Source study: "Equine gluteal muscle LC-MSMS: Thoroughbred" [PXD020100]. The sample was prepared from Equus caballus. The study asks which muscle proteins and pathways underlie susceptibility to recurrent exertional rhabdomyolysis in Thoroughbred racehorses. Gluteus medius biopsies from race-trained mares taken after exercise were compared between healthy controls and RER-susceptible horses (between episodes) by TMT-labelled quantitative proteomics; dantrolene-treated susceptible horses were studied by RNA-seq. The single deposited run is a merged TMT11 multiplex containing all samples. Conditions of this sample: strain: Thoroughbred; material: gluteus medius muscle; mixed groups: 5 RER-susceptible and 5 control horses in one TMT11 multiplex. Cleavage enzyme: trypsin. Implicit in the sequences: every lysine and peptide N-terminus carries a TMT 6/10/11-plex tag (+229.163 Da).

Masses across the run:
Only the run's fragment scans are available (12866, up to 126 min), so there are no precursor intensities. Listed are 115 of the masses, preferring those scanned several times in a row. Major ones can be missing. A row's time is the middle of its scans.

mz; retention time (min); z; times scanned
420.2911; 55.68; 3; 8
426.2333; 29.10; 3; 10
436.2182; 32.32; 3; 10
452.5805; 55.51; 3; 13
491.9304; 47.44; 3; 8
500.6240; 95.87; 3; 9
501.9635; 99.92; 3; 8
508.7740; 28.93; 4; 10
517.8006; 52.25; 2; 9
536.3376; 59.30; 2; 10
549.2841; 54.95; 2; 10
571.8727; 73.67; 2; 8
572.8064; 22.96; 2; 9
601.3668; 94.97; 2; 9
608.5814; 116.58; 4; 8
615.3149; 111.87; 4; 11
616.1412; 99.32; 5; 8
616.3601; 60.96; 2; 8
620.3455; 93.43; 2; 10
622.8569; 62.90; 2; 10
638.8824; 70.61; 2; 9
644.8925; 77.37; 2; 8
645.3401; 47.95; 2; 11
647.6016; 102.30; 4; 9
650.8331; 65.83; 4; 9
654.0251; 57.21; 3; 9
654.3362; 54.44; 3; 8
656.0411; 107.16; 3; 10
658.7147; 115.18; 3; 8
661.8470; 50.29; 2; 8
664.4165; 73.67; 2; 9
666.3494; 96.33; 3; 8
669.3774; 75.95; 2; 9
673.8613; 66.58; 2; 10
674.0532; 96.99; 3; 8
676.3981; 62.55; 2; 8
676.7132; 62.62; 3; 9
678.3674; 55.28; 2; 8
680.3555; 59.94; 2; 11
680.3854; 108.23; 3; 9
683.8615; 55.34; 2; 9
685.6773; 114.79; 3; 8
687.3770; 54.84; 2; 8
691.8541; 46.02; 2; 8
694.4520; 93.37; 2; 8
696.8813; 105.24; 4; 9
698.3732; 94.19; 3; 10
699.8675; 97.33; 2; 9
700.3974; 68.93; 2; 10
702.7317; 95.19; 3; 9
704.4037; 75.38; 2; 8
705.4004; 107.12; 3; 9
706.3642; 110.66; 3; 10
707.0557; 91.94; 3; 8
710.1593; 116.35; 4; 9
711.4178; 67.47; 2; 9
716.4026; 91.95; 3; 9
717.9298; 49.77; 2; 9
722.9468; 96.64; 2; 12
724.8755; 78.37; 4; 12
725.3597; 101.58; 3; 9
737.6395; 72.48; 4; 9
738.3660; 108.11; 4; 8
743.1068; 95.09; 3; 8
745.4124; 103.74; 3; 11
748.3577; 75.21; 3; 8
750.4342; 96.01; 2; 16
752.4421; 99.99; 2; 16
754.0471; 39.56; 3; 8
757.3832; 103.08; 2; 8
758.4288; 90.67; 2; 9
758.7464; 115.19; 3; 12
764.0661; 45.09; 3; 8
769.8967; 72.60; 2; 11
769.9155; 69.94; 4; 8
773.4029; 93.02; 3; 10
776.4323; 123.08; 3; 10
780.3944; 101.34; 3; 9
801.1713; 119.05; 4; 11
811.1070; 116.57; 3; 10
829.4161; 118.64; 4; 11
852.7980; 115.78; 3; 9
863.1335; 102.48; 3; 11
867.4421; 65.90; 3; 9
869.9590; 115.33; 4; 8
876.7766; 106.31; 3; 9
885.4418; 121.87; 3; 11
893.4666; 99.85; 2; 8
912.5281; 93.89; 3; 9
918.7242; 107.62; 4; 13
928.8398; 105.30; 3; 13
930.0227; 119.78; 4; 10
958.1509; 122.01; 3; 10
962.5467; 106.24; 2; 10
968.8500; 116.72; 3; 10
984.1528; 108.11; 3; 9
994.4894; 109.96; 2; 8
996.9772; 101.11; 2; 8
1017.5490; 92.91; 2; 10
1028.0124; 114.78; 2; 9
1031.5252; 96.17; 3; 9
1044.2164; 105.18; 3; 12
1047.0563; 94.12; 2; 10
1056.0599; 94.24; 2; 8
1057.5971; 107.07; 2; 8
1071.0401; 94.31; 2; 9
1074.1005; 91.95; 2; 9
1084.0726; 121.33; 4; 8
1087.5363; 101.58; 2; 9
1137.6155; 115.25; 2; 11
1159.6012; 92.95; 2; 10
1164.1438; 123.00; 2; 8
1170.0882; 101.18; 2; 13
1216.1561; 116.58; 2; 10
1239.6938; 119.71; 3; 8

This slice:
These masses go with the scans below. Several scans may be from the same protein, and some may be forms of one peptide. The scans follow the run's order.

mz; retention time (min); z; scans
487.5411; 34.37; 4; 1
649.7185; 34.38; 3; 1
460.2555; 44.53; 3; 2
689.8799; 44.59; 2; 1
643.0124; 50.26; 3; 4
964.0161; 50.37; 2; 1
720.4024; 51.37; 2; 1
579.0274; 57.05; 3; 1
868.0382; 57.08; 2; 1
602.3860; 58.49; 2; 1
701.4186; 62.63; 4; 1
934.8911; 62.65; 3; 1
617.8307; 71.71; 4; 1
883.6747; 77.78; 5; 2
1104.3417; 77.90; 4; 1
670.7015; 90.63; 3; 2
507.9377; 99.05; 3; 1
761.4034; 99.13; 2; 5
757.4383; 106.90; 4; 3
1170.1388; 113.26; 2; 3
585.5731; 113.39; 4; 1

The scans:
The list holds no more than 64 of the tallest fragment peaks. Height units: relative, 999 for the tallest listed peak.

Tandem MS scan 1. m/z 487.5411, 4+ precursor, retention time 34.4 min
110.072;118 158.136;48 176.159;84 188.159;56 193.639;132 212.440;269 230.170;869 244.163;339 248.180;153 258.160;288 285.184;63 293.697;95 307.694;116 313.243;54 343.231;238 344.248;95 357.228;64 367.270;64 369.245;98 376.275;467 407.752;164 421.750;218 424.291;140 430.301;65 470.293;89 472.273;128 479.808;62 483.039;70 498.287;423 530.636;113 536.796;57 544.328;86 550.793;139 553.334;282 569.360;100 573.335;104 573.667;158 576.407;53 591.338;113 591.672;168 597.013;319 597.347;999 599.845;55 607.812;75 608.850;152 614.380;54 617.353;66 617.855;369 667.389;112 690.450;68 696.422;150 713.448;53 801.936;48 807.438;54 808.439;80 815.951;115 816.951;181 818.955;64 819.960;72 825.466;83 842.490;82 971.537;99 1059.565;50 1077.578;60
Leading candidate: REVVEEENKK
Reliability: 0.99
Source protein: Myosin-binding protein C, fast-type (MYBPC2, A0A9L0SFH1)
Assignments: 193.64 b1++, 230.17 cleaved tag, 258.16 b2++, 307.69 b3++, 357.23 b4++, 367.27 y2++, 376.28 y1+, 421.75 b5++, 424.29 y3++, 479.81 y4-H2O++, 483.04 p-H2O++++, 498.29 b2-NH3+, 544.33 y5-H2O++, 550.79 b7++, 553.33 y5++, 607.81 b8++, 608.85 y6-H2O++, 614.38 b3+, 617.86 y6++, 667.39 y7++, 696.42 b4-NH3+, 713.45 b4+, 825.47 b5-NH3+, 842.49 b5+, 971.54 b6+

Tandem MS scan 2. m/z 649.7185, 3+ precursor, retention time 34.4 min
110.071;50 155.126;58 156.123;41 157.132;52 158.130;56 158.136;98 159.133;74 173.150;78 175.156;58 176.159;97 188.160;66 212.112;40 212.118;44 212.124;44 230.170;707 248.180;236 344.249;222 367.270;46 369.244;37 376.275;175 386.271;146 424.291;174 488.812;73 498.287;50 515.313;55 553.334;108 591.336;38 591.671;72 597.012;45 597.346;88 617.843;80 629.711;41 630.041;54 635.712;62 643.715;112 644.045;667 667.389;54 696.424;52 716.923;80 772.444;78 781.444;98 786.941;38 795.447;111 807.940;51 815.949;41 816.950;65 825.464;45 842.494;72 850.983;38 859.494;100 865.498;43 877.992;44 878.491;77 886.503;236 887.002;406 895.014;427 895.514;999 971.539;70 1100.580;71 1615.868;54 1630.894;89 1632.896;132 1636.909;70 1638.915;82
Same neutral mass as scan 1, at another charge and at about the same time. Shared peaks include that scan's b5+, b6+, y1+, y2++, y3++, y5++ and y7++.
Leading candidate: REVVEEENKK
Reliability: 0.99
Source protein: Myosin-binding protein C, fast-type (MYBPC2, A0A9L0SFH1)
Assignments: 230.17 cleaved tag, 367.27 y2++, 376.28 y1+, 386.27 b1+, 424.29 y3++, 488.81 y4++, 498.29 b2-NH3+, 515.31 b2+, 553.33 y5++, 643.72 p-H2O+++, 644.05 p-NH3+++, 667.39 y7++, 696.42 b4-NH3+, 716.92 y8++, 772.44 y9-H2O++, 781.44 y9++, 825.46 b5-NH3+, 842.49 b5+, 971.54 b6+, 1100.58 b7+

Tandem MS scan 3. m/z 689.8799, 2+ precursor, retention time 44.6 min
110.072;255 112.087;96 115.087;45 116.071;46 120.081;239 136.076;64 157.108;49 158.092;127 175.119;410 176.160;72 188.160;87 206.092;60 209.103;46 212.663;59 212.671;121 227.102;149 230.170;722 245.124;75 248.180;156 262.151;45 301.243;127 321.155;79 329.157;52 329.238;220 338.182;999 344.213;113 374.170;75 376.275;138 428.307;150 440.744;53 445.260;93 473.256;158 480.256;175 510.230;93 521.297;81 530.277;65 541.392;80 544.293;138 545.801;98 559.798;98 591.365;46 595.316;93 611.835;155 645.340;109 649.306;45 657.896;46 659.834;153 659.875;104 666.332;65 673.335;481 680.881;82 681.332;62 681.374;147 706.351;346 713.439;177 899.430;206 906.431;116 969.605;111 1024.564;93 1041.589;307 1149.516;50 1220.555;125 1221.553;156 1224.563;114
Leading candidate: VVLGDRGDYR
Reliability: 0.99
Source protein: Myosin-binding protein C, fast-type (MYBPC2, A0A9L0SFH1)
Assignments: 112.09 immonium R-NH3, 136.08 immonium Y, 157.11 y1-H2O+, 158.09 y1-NH3+, 175.12 y1+, 230.17 cleaved tag, 301.24 a1+, 321.16 y2-NH3+, 329.16 internal-GDR, 329.24 b1+, 338.18 y2+, 428.31 b2+, 510.23 y4+, 521.30 b8++, 541.39 b3+, 649.31 y5-NH3+, 666.33 y5+, 680.88 p-H2O++, 681.37 p-NH3++, 713.44 b5+, 1024.56 b8-NH3+, 1041.59 b8+
Further peaks fit a co-eluting peptide: NEAEPEFASR/2 at m/z 689.84, with 262.15 y2+, 473.26 b2+, 480.26 y4+, 544.29 b3+, 673.34 b4+, 706.35 y6+, 899.43 b6+, 906.43 y8+

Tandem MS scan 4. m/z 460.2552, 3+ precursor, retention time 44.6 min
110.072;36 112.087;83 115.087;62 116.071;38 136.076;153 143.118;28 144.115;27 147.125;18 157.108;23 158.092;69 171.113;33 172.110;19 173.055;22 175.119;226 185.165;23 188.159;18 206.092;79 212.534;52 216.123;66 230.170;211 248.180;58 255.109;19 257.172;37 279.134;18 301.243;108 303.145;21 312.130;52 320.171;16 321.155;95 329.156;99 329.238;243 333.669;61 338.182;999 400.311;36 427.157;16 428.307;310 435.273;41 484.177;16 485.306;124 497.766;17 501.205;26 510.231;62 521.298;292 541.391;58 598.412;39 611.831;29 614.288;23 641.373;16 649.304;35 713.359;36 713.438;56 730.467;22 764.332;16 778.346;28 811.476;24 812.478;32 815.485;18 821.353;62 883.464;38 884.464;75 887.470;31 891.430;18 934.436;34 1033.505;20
The same neutral mass as scan 3, in a different charge state and at about the same time. Recurring here: that scan's b1+, b2+, b3+, b5+, b8++, y1+, y2+ and y4+.
Leading candidate: VVLGDRGDYR
Reliability: 0.99
Source protein: Myosin-binding protein C, fast-type (MYBPC2, A0A9L0SFH1)
Assignments: 112.09 immonium R-NH3, 136.08 immonium Y, 143.12 internal-LG-CO, 157.11 y1-H2O+, 158.09 y1-NH3+, 171.11 internal-LG, 173.06 internal-GD, 175.12 y1+, 230.17 cleaved tag, 301.24 a1+, 320.17 y2-H2O+, 321.16 y2-NH3+, 329.16 internal-GDR, 329.24 b1+, 333.67 y5++, 338.18 y2+, 400.31 a2+, 428.31 b2+, 435.27 b6++, 510.23 y4+, 521.30 b8++, 541.39 b3+, 598.41 b4+, 649.30 y5-NH3+, 713.44 b5+, 764.33 y6-NH3+, 821.35 y7-NH3+, 934.44 y8-NH3+, 1033.51 y9-NH3+

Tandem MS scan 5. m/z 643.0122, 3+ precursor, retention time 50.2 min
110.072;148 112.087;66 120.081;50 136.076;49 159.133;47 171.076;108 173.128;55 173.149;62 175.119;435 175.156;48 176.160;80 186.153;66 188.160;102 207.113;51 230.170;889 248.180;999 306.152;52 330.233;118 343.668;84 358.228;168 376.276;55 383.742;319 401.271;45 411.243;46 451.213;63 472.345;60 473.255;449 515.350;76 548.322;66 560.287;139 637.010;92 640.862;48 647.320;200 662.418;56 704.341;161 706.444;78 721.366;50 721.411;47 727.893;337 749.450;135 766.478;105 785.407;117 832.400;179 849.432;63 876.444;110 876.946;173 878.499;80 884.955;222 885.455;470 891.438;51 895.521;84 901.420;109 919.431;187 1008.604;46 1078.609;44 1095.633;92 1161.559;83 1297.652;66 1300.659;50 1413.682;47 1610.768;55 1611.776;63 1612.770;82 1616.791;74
Leading candidate: QDSSGQSLESFKR
Reliability: 0.99
Source protein: Myosin-binding protein C, fast-type (MYBPC2, A0A9L0SFH1)
Assignments: 112.09 immonium R-NH3, 120.08 immonium F, 175.12 y1+, 230.17 cleaved tag, 330.23 a1+, 358.23 b1+, 383.74 y4++, 473.26 b2+, 515.35 y2-NH3+, 548.32 y7++, 560.29 b3+, 637.01 p-H2O+++, 640.86 y9++, 647.32 b4+, 662.42 y3-NH3+, 704.34 b5+, 721.41 internal-ESFK, 727.89 y11++, 749.45 y4-NH3+, 766.48 y4+, 785.41 y12++, 832.40 b6+, 878.50 y5-NH3+, 891.44 a7+, 895.52 y5+, 901.42 b7-H2O+, 919.43 b7+, 1008.60 y6+, 1078.61 y7-NH3+, 1095.63 y7+, 1161.56 b9+

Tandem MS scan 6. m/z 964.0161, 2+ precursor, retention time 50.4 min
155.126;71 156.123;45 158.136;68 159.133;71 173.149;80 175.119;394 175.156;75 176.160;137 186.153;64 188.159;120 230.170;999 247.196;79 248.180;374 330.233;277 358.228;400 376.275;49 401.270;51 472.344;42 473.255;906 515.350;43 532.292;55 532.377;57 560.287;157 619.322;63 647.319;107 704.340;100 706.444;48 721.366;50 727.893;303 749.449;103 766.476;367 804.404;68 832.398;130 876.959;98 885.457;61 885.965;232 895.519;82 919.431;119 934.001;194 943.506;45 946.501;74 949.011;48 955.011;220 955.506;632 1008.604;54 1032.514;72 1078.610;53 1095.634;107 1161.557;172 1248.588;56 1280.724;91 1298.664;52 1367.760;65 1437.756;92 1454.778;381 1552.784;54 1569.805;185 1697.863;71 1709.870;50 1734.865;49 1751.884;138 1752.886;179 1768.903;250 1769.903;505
The same neutral mass as scan 5, in a different charge state and at about the same time. Shared peaks include that scan's b7+, b9+, y1+, y4+, y5+, y6+, y7+ and y11++.
Leading candidate: QDSSGQSLESFKR
Reliability: 0.99
Source protein: Myosin-binding protein C, fast-type (MYBPC2, A0A9L0SFH1)
Assignments: 175.12 y1+, 230.17 cleaved tag, 330.23 a1+, 358.23 b1+, 473.26 b2+, 515.35 y2-NH3+, 532.29 a3+, 532.38 y2+, 560.29 b3+, 619.32 a4+, 647.32 b4+, 704.34 b5+, 727.89 y11++, 749.45 y4-NH3+, 766.48 y4+, 804.40 a6+, 832.40 b6+, 876.96 b12++, 895.52 y5+, 919.43 b7+, 955.01 p-H2O++, 955.51 p-NH3++, 1008.60 y6+, 1032.51 b8+, 1078.61 y7-NH3+, 1095.63 y7+, 1161.56 b9+, 1248.59 b10+, 1280.72 y9+, 1437.76 y11-NH3+, 1454.78 y11+, 1552.78 y12-NH3+, 1569.81 y12+

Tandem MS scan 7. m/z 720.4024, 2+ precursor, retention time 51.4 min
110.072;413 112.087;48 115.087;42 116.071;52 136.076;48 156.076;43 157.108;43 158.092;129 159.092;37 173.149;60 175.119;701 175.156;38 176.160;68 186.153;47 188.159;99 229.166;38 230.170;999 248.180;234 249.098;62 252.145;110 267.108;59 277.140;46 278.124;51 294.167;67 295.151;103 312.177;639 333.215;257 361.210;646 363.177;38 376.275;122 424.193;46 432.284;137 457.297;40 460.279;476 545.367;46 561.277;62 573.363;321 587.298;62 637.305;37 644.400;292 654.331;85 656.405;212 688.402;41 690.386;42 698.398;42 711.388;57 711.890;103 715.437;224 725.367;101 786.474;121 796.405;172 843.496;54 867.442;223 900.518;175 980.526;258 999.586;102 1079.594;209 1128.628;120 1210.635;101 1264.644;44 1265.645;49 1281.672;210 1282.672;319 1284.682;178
Leading candidate: MVHQSPRLSR
Reliability: 0.45
Could also be: something else (0.55)
Source protein: E3 ubiquitin-protein ligase RNF25 (RNF25, A0A9L0TNN3), if the peptide is right
Assignments: 110.07 immonium H, 112.09 immonium R-NH3, 157.11 y1-H2O+, 158.09 y1-NH3+, 175.12 y1+, 230.17 cleaved tag, 333.22 a1+, 361.21 b1+, 432.28 a2+, 460.28 b2+, 698.40 y6-NH3+, 711.89 p-NH3++, 843.50 y7+, 980.53 y8+, 1079.59 y9+

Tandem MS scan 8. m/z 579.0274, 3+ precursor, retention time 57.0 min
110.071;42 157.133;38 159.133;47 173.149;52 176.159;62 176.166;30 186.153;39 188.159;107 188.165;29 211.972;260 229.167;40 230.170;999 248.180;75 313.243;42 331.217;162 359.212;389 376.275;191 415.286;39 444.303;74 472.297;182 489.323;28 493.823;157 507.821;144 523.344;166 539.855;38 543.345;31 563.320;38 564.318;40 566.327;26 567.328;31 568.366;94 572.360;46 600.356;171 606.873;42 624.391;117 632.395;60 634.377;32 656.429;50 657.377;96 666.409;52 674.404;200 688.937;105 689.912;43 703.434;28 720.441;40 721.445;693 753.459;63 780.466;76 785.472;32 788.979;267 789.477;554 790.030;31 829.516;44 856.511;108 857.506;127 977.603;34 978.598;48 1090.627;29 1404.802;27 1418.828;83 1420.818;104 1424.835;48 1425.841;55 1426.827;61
Leading candidate: ELQGKPTFK
Reliability: 0.99
Source protein: Myosin-binding protein C, fast-type (MYBPC2, A0A9L0SFH1)
Assignments: 230.17 cleaved tag, 331.22 a1+, 359.21 b1+, 376.28 y1+, 444.30 a2+, 472.30 b2+, 507.82 b5++, 523.34 y2+, 539.86 y5++, 543.35 internal-QGK, 568.37 y6++, 572.36 a3+, 600.36 b3+, 606.87 b7++, 624.39 y3+, 632.40 y7++, 656.43 internal-LQGK, 657.38 b4+, 688.94 y8++, 703.43 y4-H2O+, 721.45 y4+

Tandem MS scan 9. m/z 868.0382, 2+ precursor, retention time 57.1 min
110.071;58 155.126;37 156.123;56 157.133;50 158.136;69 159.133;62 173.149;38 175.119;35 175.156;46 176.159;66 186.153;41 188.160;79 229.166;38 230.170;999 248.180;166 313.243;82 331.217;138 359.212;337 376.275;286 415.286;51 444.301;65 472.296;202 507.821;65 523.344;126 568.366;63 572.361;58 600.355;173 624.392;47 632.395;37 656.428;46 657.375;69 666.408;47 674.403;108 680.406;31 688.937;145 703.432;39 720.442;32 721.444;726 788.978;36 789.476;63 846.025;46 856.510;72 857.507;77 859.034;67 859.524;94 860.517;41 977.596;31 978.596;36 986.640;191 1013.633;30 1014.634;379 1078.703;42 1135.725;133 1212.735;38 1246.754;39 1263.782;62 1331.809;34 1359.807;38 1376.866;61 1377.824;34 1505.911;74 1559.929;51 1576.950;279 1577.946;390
Same neutral mass as scan 8, in a different charge state and at about the same time. The peaks in common include that scan's b5++, y1+, y2+, y3+, y4+, y6++, y7++ and y8++.
Leading candidate: ELQGKPTFK
Reliability: 0.99
Source protein: Myosin-binding protein C, fast-type (MYBPC2, A0A9L0SFH1)
Assignments: 230.17 cleaved tag, 331.22 a1+, 359.21 b1+, 376.28 y1+, 415.29 internal-GK, 444.30 a2+, 472.30 b2+, 507.82 b5++, 523.34 y2+, 568.37 y6++, 572.36 a3+, 600.36 b3+, 624.39 y3+, 632.40 y7++, 656.43 internal-LQGK, 657.38 b4+, 680.41 b8++, 688.94 y8++, 703.43 y4-H2O+, 721.44 y4+, 859.03 p-H2O++, 859.52 p-NH3++, 986.64 a5+, 1014.63 b5+, 1078.70 y5+, 1135.73 y6+, 1212.74 b7+, 1246.75 y7-NH3+, 1263.78 y7+, 1331.81 a8+, 1359.81 b8+, 1376.87 y8+

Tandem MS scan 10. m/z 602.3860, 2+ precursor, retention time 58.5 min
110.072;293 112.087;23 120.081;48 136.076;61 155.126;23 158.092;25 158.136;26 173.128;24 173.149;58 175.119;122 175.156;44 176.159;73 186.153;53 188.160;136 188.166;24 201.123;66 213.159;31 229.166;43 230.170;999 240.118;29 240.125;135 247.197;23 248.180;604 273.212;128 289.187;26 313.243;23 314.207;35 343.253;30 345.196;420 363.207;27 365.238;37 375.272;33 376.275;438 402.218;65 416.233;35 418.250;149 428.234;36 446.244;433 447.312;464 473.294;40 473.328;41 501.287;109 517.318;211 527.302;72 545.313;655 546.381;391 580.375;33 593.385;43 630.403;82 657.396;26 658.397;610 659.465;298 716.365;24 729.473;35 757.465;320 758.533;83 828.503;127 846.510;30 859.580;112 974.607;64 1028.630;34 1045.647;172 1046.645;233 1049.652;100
Leading candidate: DTVIVAK
Reliability: 0.99
Source protein: Myosin-binding protein C, fast-type (MYBPC2, A0A9L0SFH1)
Assignments: 173.13 internal-TV-CO, 201.12 internal-TV, 213.16 internal-VI, 230.17 cleaved tag, 314.21 internal-TVI, 345.20 b1+, 376.28 y1+, 418.25 a2+, 428.23 b2-H2O+, 446.24 b2+, 447.31 y2+, 517.32 a3+, 527.30 b3-H2O+, 545.31 b3+, 546.38 y3+, 593.39 p-H2O++, 630.40 a4+, 658.40 b4+, 659.47 y4+, 729.47 a5+, 757.47 b5+, 758.53 y5+, 828.50 b6+, 859.58 y6+

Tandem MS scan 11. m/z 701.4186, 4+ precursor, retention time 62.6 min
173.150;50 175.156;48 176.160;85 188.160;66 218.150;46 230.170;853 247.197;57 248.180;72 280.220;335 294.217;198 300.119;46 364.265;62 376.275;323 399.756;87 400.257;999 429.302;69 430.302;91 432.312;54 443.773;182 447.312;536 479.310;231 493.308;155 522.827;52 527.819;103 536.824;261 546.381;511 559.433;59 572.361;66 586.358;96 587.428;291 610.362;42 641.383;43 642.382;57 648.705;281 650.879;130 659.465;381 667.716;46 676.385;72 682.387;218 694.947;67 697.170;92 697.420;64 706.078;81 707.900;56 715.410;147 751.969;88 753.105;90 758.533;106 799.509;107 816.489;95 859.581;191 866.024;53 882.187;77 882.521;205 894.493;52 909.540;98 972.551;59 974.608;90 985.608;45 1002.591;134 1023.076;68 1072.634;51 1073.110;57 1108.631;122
Relative to scan 10, this peptide measures about 1598.89 Da heavier. The peaks in common include that scan's y1+, y2+, y3+, y4+, y5+ and y6+.
Leading candidate: KPDSVSVENGKDTVIVAK
Reliability: 0.99
Source protein: Myosin-binding protein C, fast-type (MYBPC2, A0A9L0SFH1)
Assignments: 230.17 cleaved tag, 294.22 b1++, 300.12 internal-PDS, 376.28 y1+, 400.26 b3++, 429.30 y2-H2O+, 443.77 b4++, 447.31 y2+, 493.31 b5++, 527.82 b6-H2O++, 536.82 b6++, 546.38 y3+, 559.43 a1+, 586.36 b7++, 587.43 b1+, 610.36 b11+++, 648.71 b12+++, 650.88 b8++, 659.47 y4+, 682.39 b13+++, 694.95 y9++, 697.17 p-NH3++++, 697.42 p-NH3++++ iso1, 707.90 b9++, 715.41 b14+++, 751.97 y10++, 753.11 b15+++, 758.53 y5+, 799.51 b3+, 816.49 y11++, 859.58 y6+, 866.02 y12++, 909.54 y13++, 972.55 b12++, 974.61 y7+, 985.61 b5+, 1002.59 y15++, 1023.08 b13++, 1072.63 b6+, 1108.63 y17++

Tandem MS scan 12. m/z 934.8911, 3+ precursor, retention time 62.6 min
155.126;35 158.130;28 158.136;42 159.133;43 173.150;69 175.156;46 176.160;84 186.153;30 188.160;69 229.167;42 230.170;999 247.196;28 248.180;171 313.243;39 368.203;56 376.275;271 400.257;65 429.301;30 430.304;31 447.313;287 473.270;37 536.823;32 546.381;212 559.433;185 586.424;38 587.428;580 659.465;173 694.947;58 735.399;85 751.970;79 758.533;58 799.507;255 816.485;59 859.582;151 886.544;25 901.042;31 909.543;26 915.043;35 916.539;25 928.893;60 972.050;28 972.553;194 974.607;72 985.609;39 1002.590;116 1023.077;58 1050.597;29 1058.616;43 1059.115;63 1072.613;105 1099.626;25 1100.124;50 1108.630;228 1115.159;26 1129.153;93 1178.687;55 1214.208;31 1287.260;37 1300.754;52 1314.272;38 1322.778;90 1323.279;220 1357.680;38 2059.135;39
Same neutral mass as scan 11, in a different charge state and at about the same time. Shared peaks include that scan's y6+, y7+, y9++, y10++, y11++, y13++, y15++ and y17++.
Leading candidate: KPDSVSVENGKDTVIVAK
Reliability: 0.99
Source protein: Myosin-binding protein C, fast-type (MYBPC2, A0A9L0SFH1)
Assignments: 230.17 cleaved tag, 376.28 y1+, 400.26 b3++, 429.30 y2-H2O+, 447.31 y2+, 536.82 b6++, 546.38 y3+, 559.43 a1+, 587.43 b1+, 659.47 y4+, 694.95 y9++, 751.97 y10++, 758.53 y5+, 799.51 b3+, 816.49 y11++, 859.58 y6+, 886.54 b4+, 909.54 y13++, 915.04 b11++, 928.89 p-H2O+++, 972.55 b12++, 974.61 y7+, 985.61 b5+, 1002.59 y15++, 1023.08 b13++, 1072.61 b14++, 1099.63 y17-H2O++, 1100.12 y17-NH3++, 1108.63 y17++, 1129.15 b15++, 1178.69 b16++, 1214.21 b17++, 1300.75 b8+

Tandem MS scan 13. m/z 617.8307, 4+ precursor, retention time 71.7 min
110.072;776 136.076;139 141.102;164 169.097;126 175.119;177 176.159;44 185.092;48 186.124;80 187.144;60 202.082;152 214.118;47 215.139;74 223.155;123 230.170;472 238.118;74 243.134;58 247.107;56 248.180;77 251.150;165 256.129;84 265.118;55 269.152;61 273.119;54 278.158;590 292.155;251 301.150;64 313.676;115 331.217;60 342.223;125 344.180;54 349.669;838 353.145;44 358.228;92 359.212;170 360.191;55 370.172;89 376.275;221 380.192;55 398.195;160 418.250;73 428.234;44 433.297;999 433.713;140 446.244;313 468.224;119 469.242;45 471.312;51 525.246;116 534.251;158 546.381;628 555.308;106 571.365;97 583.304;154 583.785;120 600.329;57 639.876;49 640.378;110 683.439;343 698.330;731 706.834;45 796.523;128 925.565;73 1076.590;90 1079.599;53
Leading candidate: ESHDPASNVYTLELHIGK
Reliability: 0.99
Source protein: Myosin-binding protein C, fast-type (MYBPC2, A0A9L0SFH1)
Assignments: 110.07 immonium H, 136.08 immonium Y, 141.10 internal-PA-CO, 169.10 internal-PA, 186.12 internal-NV-CO, 187.14 internal-TL-CO, 202.08 internal-SN, 214.12 internal-NV, 215.14 internal-TL, 223.16 internal-LH-CO, 230.17 cleaved tag, 238.12 internal-PAS-H2O, 243.13 internal-LE, 247.11 internal-YT-H2O, 251.15 internal-LH, 256.13 internal-PAS, 265.12 internal-YT, 273.12 internal-ASN, 292.16 b3++, 301.15 internal-SNV, 331.22 a1+, 342.22 y4++, 344.18 internal-TLE, 349.67 b4++, 359.21 b1+, 370.17 internal-PASN, 376.28 y1+, 380.19 internal-ELH, 398.20 b5++, 418.25 a2+, 428.23 b2-H2O+, 433.30 y2+, 433.71 b6++, 446.24 b2+, 468.22 b7-H2O++, 469.24 internal-PASNV, 525.25 b8-H2O++, 534.25 b8++, 546.38 y3+, 555.31 a3+, 583.30 b3+, 583.79 b9++, 683.44 y4+, 698.33 b4+, 706.83 b11-H2O++, 796.52 y5+, 925.57 y6+

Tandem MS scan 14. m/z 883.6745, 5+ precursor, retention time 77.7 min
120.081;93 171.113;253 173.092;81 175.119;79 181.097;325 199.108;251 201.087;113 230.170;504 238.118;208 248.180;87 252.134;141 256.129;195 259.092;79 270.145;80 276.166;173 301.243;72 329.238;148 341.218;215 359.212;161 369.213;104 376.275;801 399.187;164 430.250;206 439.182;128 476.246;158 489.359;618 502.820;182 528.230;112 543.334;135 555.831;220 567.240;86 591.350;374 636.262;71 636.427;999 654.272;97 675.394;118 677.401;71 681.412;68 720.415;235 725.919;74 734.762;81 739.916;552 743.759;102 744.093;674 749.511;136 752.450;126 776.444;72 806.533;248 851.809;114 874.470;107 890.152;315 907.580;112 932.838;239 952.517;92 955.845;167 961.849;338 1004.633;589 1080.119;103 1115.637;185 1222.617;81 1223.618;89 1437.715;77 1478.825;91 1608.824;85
Leading candidate: EAPPKEAPAEPPKEAPPEDQSPTAEEPTGIFLK
Reliability: 0.99
Source protein: Myosin-binding protein C, fast-type (MYBPC2, A0A9L0SFH1)
Assignments: 120.08 immonium F, 171.11 internal-GI, 173.09 internal-TA, 181.10 internal-PT-H2O, 199.11 internal-PT, 201.09 internal-EA, 230.17 cleaved tag, 238.12 internal-PTG-H2O, 252.13 internal-PTA-H2O, 256.13 internal-PTG, 259.09 internal-EE, 270.15 internal-PTA, 359.21 b1+, 369.21 internal-PTGI, 376.28 y1+, 399.19 internal-PTAE, 430.25 b2+, 439.18 internal-PPED, 489.36 y2+, 502.82 y7++, 528.23 internal-PTAEE, 555.83 b6++, 567.24 internal-PPEDQ, 591.35 b7++, 636.43 y3+, 654.27 internal-PPEDQS, 675.39 b9++, 677.40 b13+++, 681.41 internal-PPKE, 720.42 b14+++, 739.92 b10++, 744.09 b15+++, 749.51 y4+, 752.45 internal-PPKEA, 776.44 b16+++, 806.53 y5+, 851.81 b18+++, 890.15 b19+++, 907.58 y6+, 932.84 b20+++, 961.85 b21+++, 1004.63 y7+, 1080.12 b14++, 1115.64 b15++, 1478.83 b10+, 1608.82 y26-NH3++

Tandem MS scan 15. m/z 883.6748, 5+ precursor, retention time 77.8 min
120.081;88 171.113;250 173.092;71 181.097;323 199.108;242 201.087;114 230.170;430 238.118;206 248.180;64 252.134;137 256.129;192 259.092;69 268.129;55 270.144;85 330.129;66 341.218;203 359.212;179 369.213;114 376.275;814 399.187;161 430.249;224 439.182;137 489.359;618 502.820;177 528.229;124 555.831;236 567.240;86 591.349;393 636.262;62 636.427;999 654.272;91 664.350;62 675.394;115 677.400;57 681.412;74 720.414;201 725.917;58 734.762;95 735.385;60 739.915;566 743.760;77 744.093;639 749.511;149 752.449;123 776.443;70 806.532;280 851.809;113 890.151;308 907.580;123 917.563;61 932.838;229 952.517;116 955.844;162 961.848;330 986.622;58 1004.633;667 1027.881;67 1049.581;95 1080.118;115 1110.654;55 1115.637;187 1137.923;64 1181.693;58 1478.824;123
Same precursor as scan 14 and at about the same time. The peaks in common include that scan's y1+, y2+, y3+, y4+, y5+, y6+, y7+ and y7++.
Leading candidate: EAPPKEAPAEPPKEAPPEDQSPTAEEPTGIFLK
Reliability: 0.99
Source protein: Myosin-binding protein C, fast-type (MYBPC2, A0A9L0SFH1)
Assignments: 120.08 immonium F, 171.11 internal-GI, 173.09 internal-TA, 181.10 internal-PT-H2O, 199.11 internal-PT, 201.09 internal-EA, 230.17 cleaved tag, 238.12 internal-PTG-H2O, 252.13 internal-PTA-H2O, 256.13 internal-PTG, 259.09 internal-EE, 270.14 internal-PTA, 330.13 internal-AEE, 359.21 b1+, 369.21 internal-PTGI, 376.28 y1+, 399.19 internal-PTAE, 430.25 b2+, 439.18 internal-PPED, 489.36 y2+, 502.82 y7++, 528.23 internal-PTAEE, 555.83 b6++, 567.24 internal-PPEDQ, 591.35 b7++, 636.43 y3+, 654.27 internal-PPEDQS, 675.39 b9++, 677.40 b13+++, 681.41 internal-PPKE, 720.41 b14+++, 739.92 b10++, 744.09 b15+++, 749.51 y4+, 752.45 internal-PPKEA, 776.44 b16+++, 806.53 y5+, 851.81 b18+++, 890.15 b19+++, 907.58 y6+, 932.84 b20+++, 961.85 b21+++, 986.62 y7-H2O+, 1004.63 y7+, 1027.88 b23+++, 1080.12 b14++, 1110.65 b6+, 1115.64 b15++, 1181.69 b7+, 1478.82 b10+

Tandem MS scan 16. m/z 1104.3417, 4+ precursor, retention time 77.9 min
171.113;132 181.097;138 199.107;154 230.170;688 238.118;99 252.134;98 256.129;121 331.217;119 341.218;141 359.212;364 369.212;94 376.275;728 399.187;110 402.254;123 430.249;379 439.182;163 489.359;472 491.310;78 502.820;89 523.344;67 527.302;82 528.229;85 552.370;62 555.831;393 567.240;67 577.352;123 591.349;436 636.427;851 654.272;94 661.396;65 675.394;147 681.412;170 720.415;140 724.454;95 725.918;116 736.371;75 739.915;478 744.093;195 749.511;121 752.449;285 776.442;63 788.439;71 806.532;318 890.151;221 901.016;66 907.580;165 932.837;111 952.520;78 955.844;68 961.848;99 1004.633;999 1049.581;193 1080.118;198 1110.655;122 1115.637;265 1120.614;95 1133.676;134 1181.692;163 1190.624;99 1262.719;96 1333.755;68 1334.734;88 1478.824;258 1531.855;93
The same neutral mass as scan 15, in a different charge state and at about the same time. The peaks in common include scan 15's y1+, y2+, y3+, y4+, y5+, y6+, y7+ and y7++.
Leading candidate: EAPPKEAPAEPPKEAPPEDQSPTAEEPTGIFLK
Reliability: 0.99
Source protein: Myosin-binding protein C, fast-type (MYBPC2, A0A9L0SFH1)
Assignments: 171.11 internal-GI, 181.10 internal-PT-H2O, 199.11 internal-PT, 230.17 cleaved tag, 238.12 internal-PTG-H2O, 256.13 internal-PTG, 331.22 a1+, 359.21 b1+, 369.21 internal-PTGI, 376.28 y1+, 399.19 internal-PTAE, 402.25 a2+, 430.25 b2+, 439.18 internal-PPED, 489.36 y2+, 491.31 b5++, 502.82 y7++, 527.30 b3+, 528.23 internal-PTAEE, 552.37 internal-PPK, 555.83 b6++, 567.24 internal-PPEDQ, 591.35 b7++, 636.43 y3+, 654.27 internal-PPEDQS, 675.39 b9++, 681.41 internal-PPKE, 720.42 b14+++, 739.92 b10++, 744.09 b15+++, 749.51 y4+, 752.45 internal-PPKEA, 776.44 b16+++, 788.44 b11++, 806.53 y5+, 890.15 b19+++, 907.58 y6+, 932.84 b20+++, 961.85 b21+++, 1004.63 y7+, 1080.12 b14++, 1110.66 b6+, 1115.64 b15++, 1133.68 y8+, 1181.69 b7+, 1262.72 y9+, 1333.76 y10+, 1334.73 b19++, 1478.82 b10+, 1531.86 y12+

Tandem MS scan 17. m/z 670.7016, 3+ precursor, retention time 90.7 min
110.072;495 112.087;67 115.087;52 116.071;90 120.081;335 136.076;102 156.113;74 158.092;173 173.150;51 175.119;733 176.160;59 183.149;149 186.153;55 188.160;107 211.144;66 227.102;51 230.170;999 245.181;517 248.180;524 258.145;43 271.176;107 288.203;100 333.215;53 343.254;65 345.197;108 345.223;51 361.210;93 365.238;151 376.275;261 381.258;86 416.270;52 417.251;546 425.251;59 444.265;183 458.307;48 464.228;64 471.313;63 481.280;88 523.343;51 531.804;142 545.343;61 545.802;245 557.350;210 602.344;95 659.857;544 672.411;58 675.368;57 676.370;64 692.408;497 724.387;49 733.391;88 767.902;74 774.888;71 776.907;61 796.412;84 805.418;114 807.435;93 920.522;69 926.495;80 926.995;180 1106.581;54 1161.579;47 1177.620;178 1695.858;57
Leading candidate: MKDAGELDFSGLLR
Reliability: 0.99
Source protein: Myosin-binding protein C, fast-type (MYBPC2, A0A9L0SFH1)
Assignments: 112.09 immonium R-NH3, 120.08 immonium F, 158.09 y1-NH3+, 175.12 y1+, 230.17 cleaved tag, 258.15 internal-SGL, 271.18 y2-NH3+, 288.20 y2+, 333.22 a1+, 361.21 b1+, 417.25 b3++, 458.31 y4+, 481.28 b5++, 545.34 y5+, 545.80 b6++, 602.34 b7++, 659.86 b8++, 692.41 y6+, 724.39 b9-H2O++, 733.39 b9++, 767.90 b10-H2O++, 776.91 b10++, 796.41 b11-H2O++, 805.42 b11++, 807.44 y7+, 920.52 y8+, 1106.58 y10+, 1177.62 y11+

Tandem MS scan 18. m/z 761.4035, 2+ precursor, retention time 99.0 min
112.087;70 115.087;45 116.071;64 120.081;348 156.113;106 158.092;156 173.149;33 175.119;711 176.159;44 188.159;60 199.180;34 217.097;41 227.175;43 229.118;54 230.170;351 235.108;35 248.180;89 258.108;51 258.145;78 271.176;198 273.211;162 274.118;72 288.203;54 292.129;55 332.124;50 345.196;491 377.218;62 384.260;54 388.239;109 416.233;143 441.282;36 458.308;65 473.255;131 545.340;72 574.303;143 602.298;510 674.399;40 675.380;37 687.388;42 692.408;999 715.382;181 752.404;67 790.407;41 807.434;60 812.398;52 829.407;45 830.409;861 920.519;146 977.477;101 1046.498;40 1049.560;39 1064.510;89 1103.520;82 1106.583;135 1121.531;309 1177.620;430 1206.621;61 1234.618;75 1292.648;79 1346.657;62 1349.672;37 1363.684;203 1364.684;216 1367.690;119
Compared with scan 17, this peptide measures about 488.29 Da lighter. Shared peaks include that scan's y2+, y4+, y5+, y6+, y7+, y8+, y10+ and y11+.
Leading candidate: DAGELDFSGLLR
Reliability: 0.99
Source protein: Myosin-binding protein C, fast-type (MYBPC2, A0A9L0SFH1)
Assignments: 112.09 immonium R-NH3, 120.08 immonium F, 158.09 y1-NH3+, 175.12 y1+, 199.18 internal-LL-CO, 217.10 internal-FS-H2O, 227.18 internal-LL, 229.12 internal-LD, 230.17 cleaved tag, 235.11 internal-FS, 258.11 internal-AGE, 258.15 internal-SGL, 271.18 y2-NH3+, 274.12 internal-FSG-H2O, 288.20 y2+, 292.13 internal-FSG, 345.20 b1+, 384.26 y3-NH3+, 388.24 a2+, 416.23 b2+, 441.28 y4-NH3+, 458.31 y4+, 473.26 b3+, 545.34 y5+, 574.30 a4+, 602.30 b4+, 674.40 y6-H2O+, 675.38 y6-NH3+, 687.39 a5+, 692.41 y6+, 715.38 b5+, 752.40 p-H2O++, 790.41 y7-NH3+, 807.43 y7+, 812.40 b6-H2O+, 830.41 b6+, 920.52 y8+, 977.48 b7+, 1046.50 b8-H2O+, 1049.56 y9+, 1064.51 b8+, 1103.52 b9-H2O+, 1106.58 y10+, 1121.53 b9+, 1177.62 y11+, 1206.62 a10+, 1234.62 b10+

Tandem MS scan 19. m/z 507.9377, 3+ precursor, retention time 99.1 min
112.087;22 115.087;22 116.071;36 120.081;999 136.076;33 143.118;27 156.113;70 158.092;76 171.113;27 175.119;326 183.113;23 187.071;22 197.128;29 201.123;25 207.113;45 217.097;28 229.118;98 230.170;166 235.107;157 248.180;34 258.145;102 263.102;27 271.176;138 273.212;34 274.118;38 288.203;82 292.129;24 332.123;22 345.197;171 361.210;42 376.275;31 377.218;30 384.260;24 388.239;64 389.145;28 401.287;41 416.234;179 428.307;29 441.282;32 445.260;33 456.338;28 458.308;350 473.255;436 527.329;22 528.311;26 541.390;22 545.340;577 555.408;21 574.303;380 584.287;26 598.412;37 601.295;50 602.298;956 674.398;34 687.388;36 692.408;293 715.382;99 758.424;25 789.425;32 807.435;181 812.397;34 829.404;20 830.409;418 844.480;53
Same neutral mass as scan 18, in a different charge state and at about the same time. Recurring here: scan 18's b5+, b6+, y1+, y2+, y4+, y5+, y6+ and y7+.
Leading candidate: DAGELDFSGLLR
Reliability: 0.99
Source protein: Myosin-binding protein C, fast-type (MYBPC2, A0A9L0SFH1)
Assignments: 112.09 immonium R-NH3, 120.08 immonium F, 143.12 internal-GL-CO, 158.09 y1-NH3+, 171.11 internal-GL, 175.12 y1+, 187.07 internal-GE, 201.12 internal-LD-CO, 207.11 internal-FS-CO, 217.10 internal-FS-H2O, 229.12 internal-LD, 230.17 cleaved tag, 235.11 internal-FS, 258.15 internal-SGL, 263.10 internal-DF, 271.18 y2-NH3+, 274.12 internal-FSG-H2O, 288.20 y2+, 292.13 internal-FSG, 345.20 b1+, 384.26 y3-NH3+, 388.24 a2+, 401.29 y3+, 416.23 b2+, 441.28 y4-NH3+, 445.26 a3+, 458.31 y4+, 473.26 b3+, 527.33 y5-H2O+, 528.31 y5-NH3+, 545.34 y5+, 574.30 a4+, 584.29 b4-H2O+, 602.30 b4+, 674.40 y6-H2O+, 687.39 a5+, 692.41 y6+, 715.38 b5+, 789.43 y7-H2O+, 807.44 y7+, 812.40 b6-H2O+, 830.41 b6+

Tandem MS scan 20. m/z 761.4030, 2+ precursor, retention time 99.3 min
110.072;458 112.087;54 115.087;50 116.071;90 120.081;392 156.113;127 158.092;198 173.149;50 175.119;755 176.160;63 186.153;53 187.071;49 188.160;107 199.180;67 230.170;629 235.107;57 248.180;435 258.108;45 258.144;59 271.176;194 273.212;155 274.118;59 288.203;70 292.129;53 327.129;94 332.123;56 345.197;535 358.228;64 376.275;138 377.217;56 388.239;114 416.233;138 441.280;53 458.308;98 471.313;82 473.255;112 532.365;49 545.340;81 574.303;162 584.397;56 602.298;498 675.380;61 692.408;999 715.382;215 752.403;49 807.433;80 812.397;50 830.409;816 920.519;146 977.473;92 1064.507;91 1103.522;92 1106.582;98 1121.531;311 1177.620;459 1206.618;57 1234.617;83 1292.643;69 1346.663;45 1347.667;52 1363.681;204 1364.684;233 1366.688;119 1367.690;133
The same neutral mass as scan 19, at another charge and at about the same time. The peaks in common include scan 19's b5+, b6+, y1+, y2+, y4+, y5+, y6+ and y7+.
Leading candidate: DAGELDFSGLLR
Reliability: 0.99
Source protein: Myosin-binding protein C, fast-type (MYBPC2, A0A9L0SFH1)
Assignments: 112.09 immonium R-NH3, 120.08 immonium F, 158.09 y1-NH3+, 175.12 y1+, 187.07 internal-GE, 230.17 cleaved tag, 235.11 internal-FS, 258.11 internal-AGE, 258.14 internal-SGL, 271.18 y2-NH3+, 274.12 internal-FSG-H2O, 288.20 y2+, 292.13 internal-FSG, 345.20 b1+, 388.24 a2+, 416.23 b2+, 441.28 y4-NH3+, 458.31 y4+, 473.26 b3+, 545.34 y5+, 574.30 a4+, 602.30 b4+, 675.38 y6-NH3+, 692.41 y6+, 715.38 b5+, 752.40 p-H2O++, 807.43 y7+, 812.40 b6-H2O+, 830.41 b6+, 920.52 y8+, 977.47 b7+, 1064.51 b8+, 1103.52 b9-H2O+, 1106.58 y10+, 1121.53 b9+, 1177.62 y11+, 1206.62 a10+, 1234.62 b10+

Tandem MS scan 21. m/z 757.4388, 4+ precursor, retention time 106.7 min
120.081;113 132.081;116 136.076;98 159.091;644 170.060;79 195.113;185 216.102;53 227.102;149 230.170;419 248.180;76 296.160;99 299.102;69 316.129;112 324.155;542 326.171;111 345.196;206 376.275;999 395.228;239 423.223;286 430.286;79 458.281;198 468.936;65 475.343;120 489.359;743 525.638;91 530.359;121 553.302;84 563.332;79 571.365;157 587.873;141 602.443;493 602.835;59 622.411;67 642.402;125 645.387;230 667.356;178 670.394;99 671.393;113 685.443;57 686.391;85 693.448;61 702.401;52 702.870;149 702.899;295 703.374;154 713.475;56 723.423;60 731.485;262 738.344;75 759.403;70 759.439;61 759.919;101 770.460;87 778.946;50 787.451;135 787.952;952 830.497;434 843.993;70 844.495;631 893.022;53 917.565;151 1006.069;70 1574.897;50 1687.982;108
Leading candidate: KKDDDDLGIPPEVWELLK
Reliability: 0.99
Source protein: Myosin-binding protein C, fast-type (MYBPC2, A0A9L0SFH1)
Assignments: 159.09 immonium W, 195.11 internal-PP, 227.10 internal-PE, 230.17 cleaved tag, 316.13 internal-WE, 324.16 internal-PPE, 326.17 internal-PEV, 376.28 y1+, 423.22 internal-PPEV, 468.94 b6+++, 489.36 y2+, 525.64 b8+++, 530.36 b3++, 563.33 b9+++, 587.87 b4++, 602.44 y3+, 645.39 b5++, 670.39 y9++, 702.90 b6++, 713.48 y4-H2O+, 731.49 y4+, 738.34 internal-PPEVWE, 759.44 b7++, 778.95 b8-H2O++, 787.95 b8++, 844.50 b9++, 893.02 b10++, 917.57 y5+, 1006.07 b12++, 1574.90 b8+, 1687.98 b9+

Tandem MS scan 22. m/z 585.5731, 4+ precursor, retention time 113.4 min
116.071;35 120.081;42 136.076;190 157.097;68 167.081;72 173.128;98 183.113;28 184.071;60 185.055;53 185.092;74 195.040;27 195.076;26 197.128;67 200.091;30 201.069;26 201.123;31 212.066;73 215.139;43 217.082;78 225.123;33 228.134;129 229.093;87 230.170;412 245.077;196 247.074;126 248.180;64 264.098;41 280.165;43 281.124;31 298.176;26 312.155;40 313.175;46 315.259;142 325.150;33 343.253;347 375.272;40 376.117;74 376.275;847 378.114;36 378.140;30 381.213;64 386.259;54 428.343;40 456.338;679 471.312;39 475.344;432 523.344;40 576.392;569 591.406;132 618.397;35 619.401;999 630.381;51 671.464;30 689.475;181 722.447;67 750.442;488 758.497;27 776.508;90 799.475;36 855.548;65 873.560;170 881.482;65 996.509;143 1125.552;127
Leading candidate: ILYMMDEINNPSLTVK
Reliability: 0.99
Source protein: Cytochrome c oxidase subunit 2 (MT-CO2, P48660)
Assignments: 136.08 immonium Y, 157.10 internal-PS-CO, 167.08 internal-PS-H2O, 173.13 internal-SL-CO, 183.11 internal-SL-H2O, 185.09 internal-PS, 197.13 internal-LT-H2O, 201.12 internal-SL, 215.14 internal-LT, 217.08 internal-DE-CO, 228.13 internal-IN, 229.09 internal-NN, 230.17 cleaved tag, 245.08 internal-DE, 247.07 internal-MD, 280.17 internal-PSL-H2O, 298.18 internal-PSL, 315.26 a1+, 343.25 b1+, 376.12 internal-MDE, 376.28 y1+, 378.11 internal-MMD, 428.34 a2+, 456.34 b2+, 475.34 y2+, 576.39 y3+, 591.41 a3+, 619.40 b3+, 671.46 y4-H2O+, 689.48 y4+, 722.45 a4+, 750.44 b4+, 758.50 y5-H2O+, 776.51 y5+, 855.55 y6-H2O+, 873.56 y6+, 881.48 b5+, 996.51 b6+, 1125.55 b7+

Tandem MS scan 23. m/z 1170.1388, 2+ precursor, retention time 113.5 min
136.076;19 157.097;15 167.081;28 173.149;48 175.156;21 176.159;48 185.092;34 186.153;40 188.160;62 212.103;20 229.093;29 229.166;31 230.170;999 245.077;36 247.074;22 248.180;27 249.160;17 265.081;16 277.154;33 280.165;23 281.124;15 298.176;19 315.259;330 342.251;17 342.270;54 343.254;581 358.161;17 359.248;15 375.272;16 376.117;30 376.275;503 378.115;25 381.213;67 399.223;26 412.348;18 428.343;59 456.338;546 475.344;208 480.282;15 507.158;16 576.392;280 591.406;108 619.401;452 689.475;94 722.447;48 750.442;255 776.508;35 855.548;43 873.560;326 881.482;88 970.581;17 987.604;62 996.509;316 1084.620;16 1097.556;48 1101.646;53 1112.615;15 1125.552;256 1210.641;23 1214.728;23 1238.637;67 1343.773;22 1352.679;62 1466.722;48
The same neutral mass as scan 22, in a different charge state and at about the same time. The peaks in common include that scan's b6+, b7+, y1+, y2+, y3+, y4+, y5+ and y6+.
Leading candidate: ILYMMDEINNPSLTVK
Reliability: 0.99
Source protein: Cytochrome c oxidase subunit 2 (MT-CO2, P48660)
Assignments: 136.08 immonium Y, 157.10 internal-PS-CO, 167.08 internal-PS-H2O, 185.09 internal-PS, 212.10 internal-NP, 229.09 internal-NN, 230.17 cleaved tag, 245.08 internal-DE, 247.07 internal-MD, 249.16 internal-LY-CO, 277.15 internal-LY, 280.17 internal-PSL-H2O, 298.18 internal-PSL, 315.26 a1+, 343.25 b1+, 358.16 internal-DEI, 359.25 y1-NH3+, 376.12 internal-MDE, 376.28 y1+, 378.12 internal-MMD, 399.22 internal-PSLT, 428.34 a2+, 456.34 b2+, 475.34 y2+, 507.16 internal-MMDE, 576.39 y3+, 591.41 a3+, 619.40 b3+, 689.48 y4+, 722.45 a4+, 750.44 b4+, 776.51 y5+, 855.55 y6-H2O+, 873.56 y6+, 881.48 b5+, 970.58 y7-NH3+, 987.60 y7+, 996.51 b6+, 1084.62 y8-NH3+, 1097.56 a7+, 1101.65 y8+, 1125.55 b7+, 1210.64 a8+, 1214.73 y9+, 1238.64 b8+, 1343.77 y10+, 1352.68 b9+, 1466.72 b10+

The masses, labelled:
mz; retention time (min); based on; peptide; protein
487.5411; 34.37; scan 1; REVVEEENKK; MYBPC2
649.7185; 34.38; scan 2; REVVEEENKK; MYBPC2
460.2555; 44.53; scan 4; VVLGDRGDYR; MYBPC2
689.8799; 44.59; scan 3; VVLGDRGDYR; MYBPC2
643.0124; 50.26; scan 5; QDSSGQSLESFKR; MYBPC2
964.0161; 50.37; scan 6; QDSSGQSLESFKR; MYBPC2
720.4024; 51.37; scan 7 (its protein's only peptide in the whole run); MVHQSPRLSR (only a guess); RNF25, if the peptide is right (rests on one peptide)
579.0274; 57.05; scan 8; ELQGKPTFK; MYBPC2
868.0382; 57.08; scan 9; ELQGKPTFK; MYBPC2
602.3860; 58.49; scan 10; DTVIVAK; MYBPC2
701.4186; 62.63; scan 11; KPDSVSVENGKDTVIVAK; MYBPC2
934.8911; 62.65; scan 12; KPDSVSVENGKDTVIVAK; MYBPC2
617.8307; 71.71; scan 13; ESHDPASNVYTLELHIGK; MYBPC2
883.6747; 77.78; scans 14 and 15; EAPPKEAPAEPPKEAPPEDQSPTAEEPTGIFLK; MYBPC2
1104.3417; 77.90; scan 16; EAPPKEAPAEPPKEAPPEDQSPTAEEPTGIFLK; MYBPC2
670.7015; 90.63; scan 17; MKDAGELDFSGLLR; MYBPC2
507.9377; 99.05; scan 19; DAGELDFSGLLR; MYBPC2
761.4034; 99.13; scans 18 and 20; DAGELDFSGLLR; MYBPC2
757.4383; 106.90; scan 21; KKDDDDLGIPPEVWELLK; MYBPC2
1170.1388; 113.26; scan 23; ILYMMDEINNPSLTVK; MT-CO2
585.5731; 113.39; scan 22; ILYMMDEINNPSLTVK; MT-CO2

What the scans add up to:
- Scans 1, 2, 3, 4, 5, 6, 8, 9, 10, 11, 12, 13, 14, 15, 16, 17, 18, 19, 20 and 21: 11 peptides of Myosin-binding protein C, fast-type (MYBPC2, A0A9L0SFH1). These scans cover residues 66-116, 121-129, 150-177, 200-212, 218-231, 233-242 and 244-261 of its 1183 residues.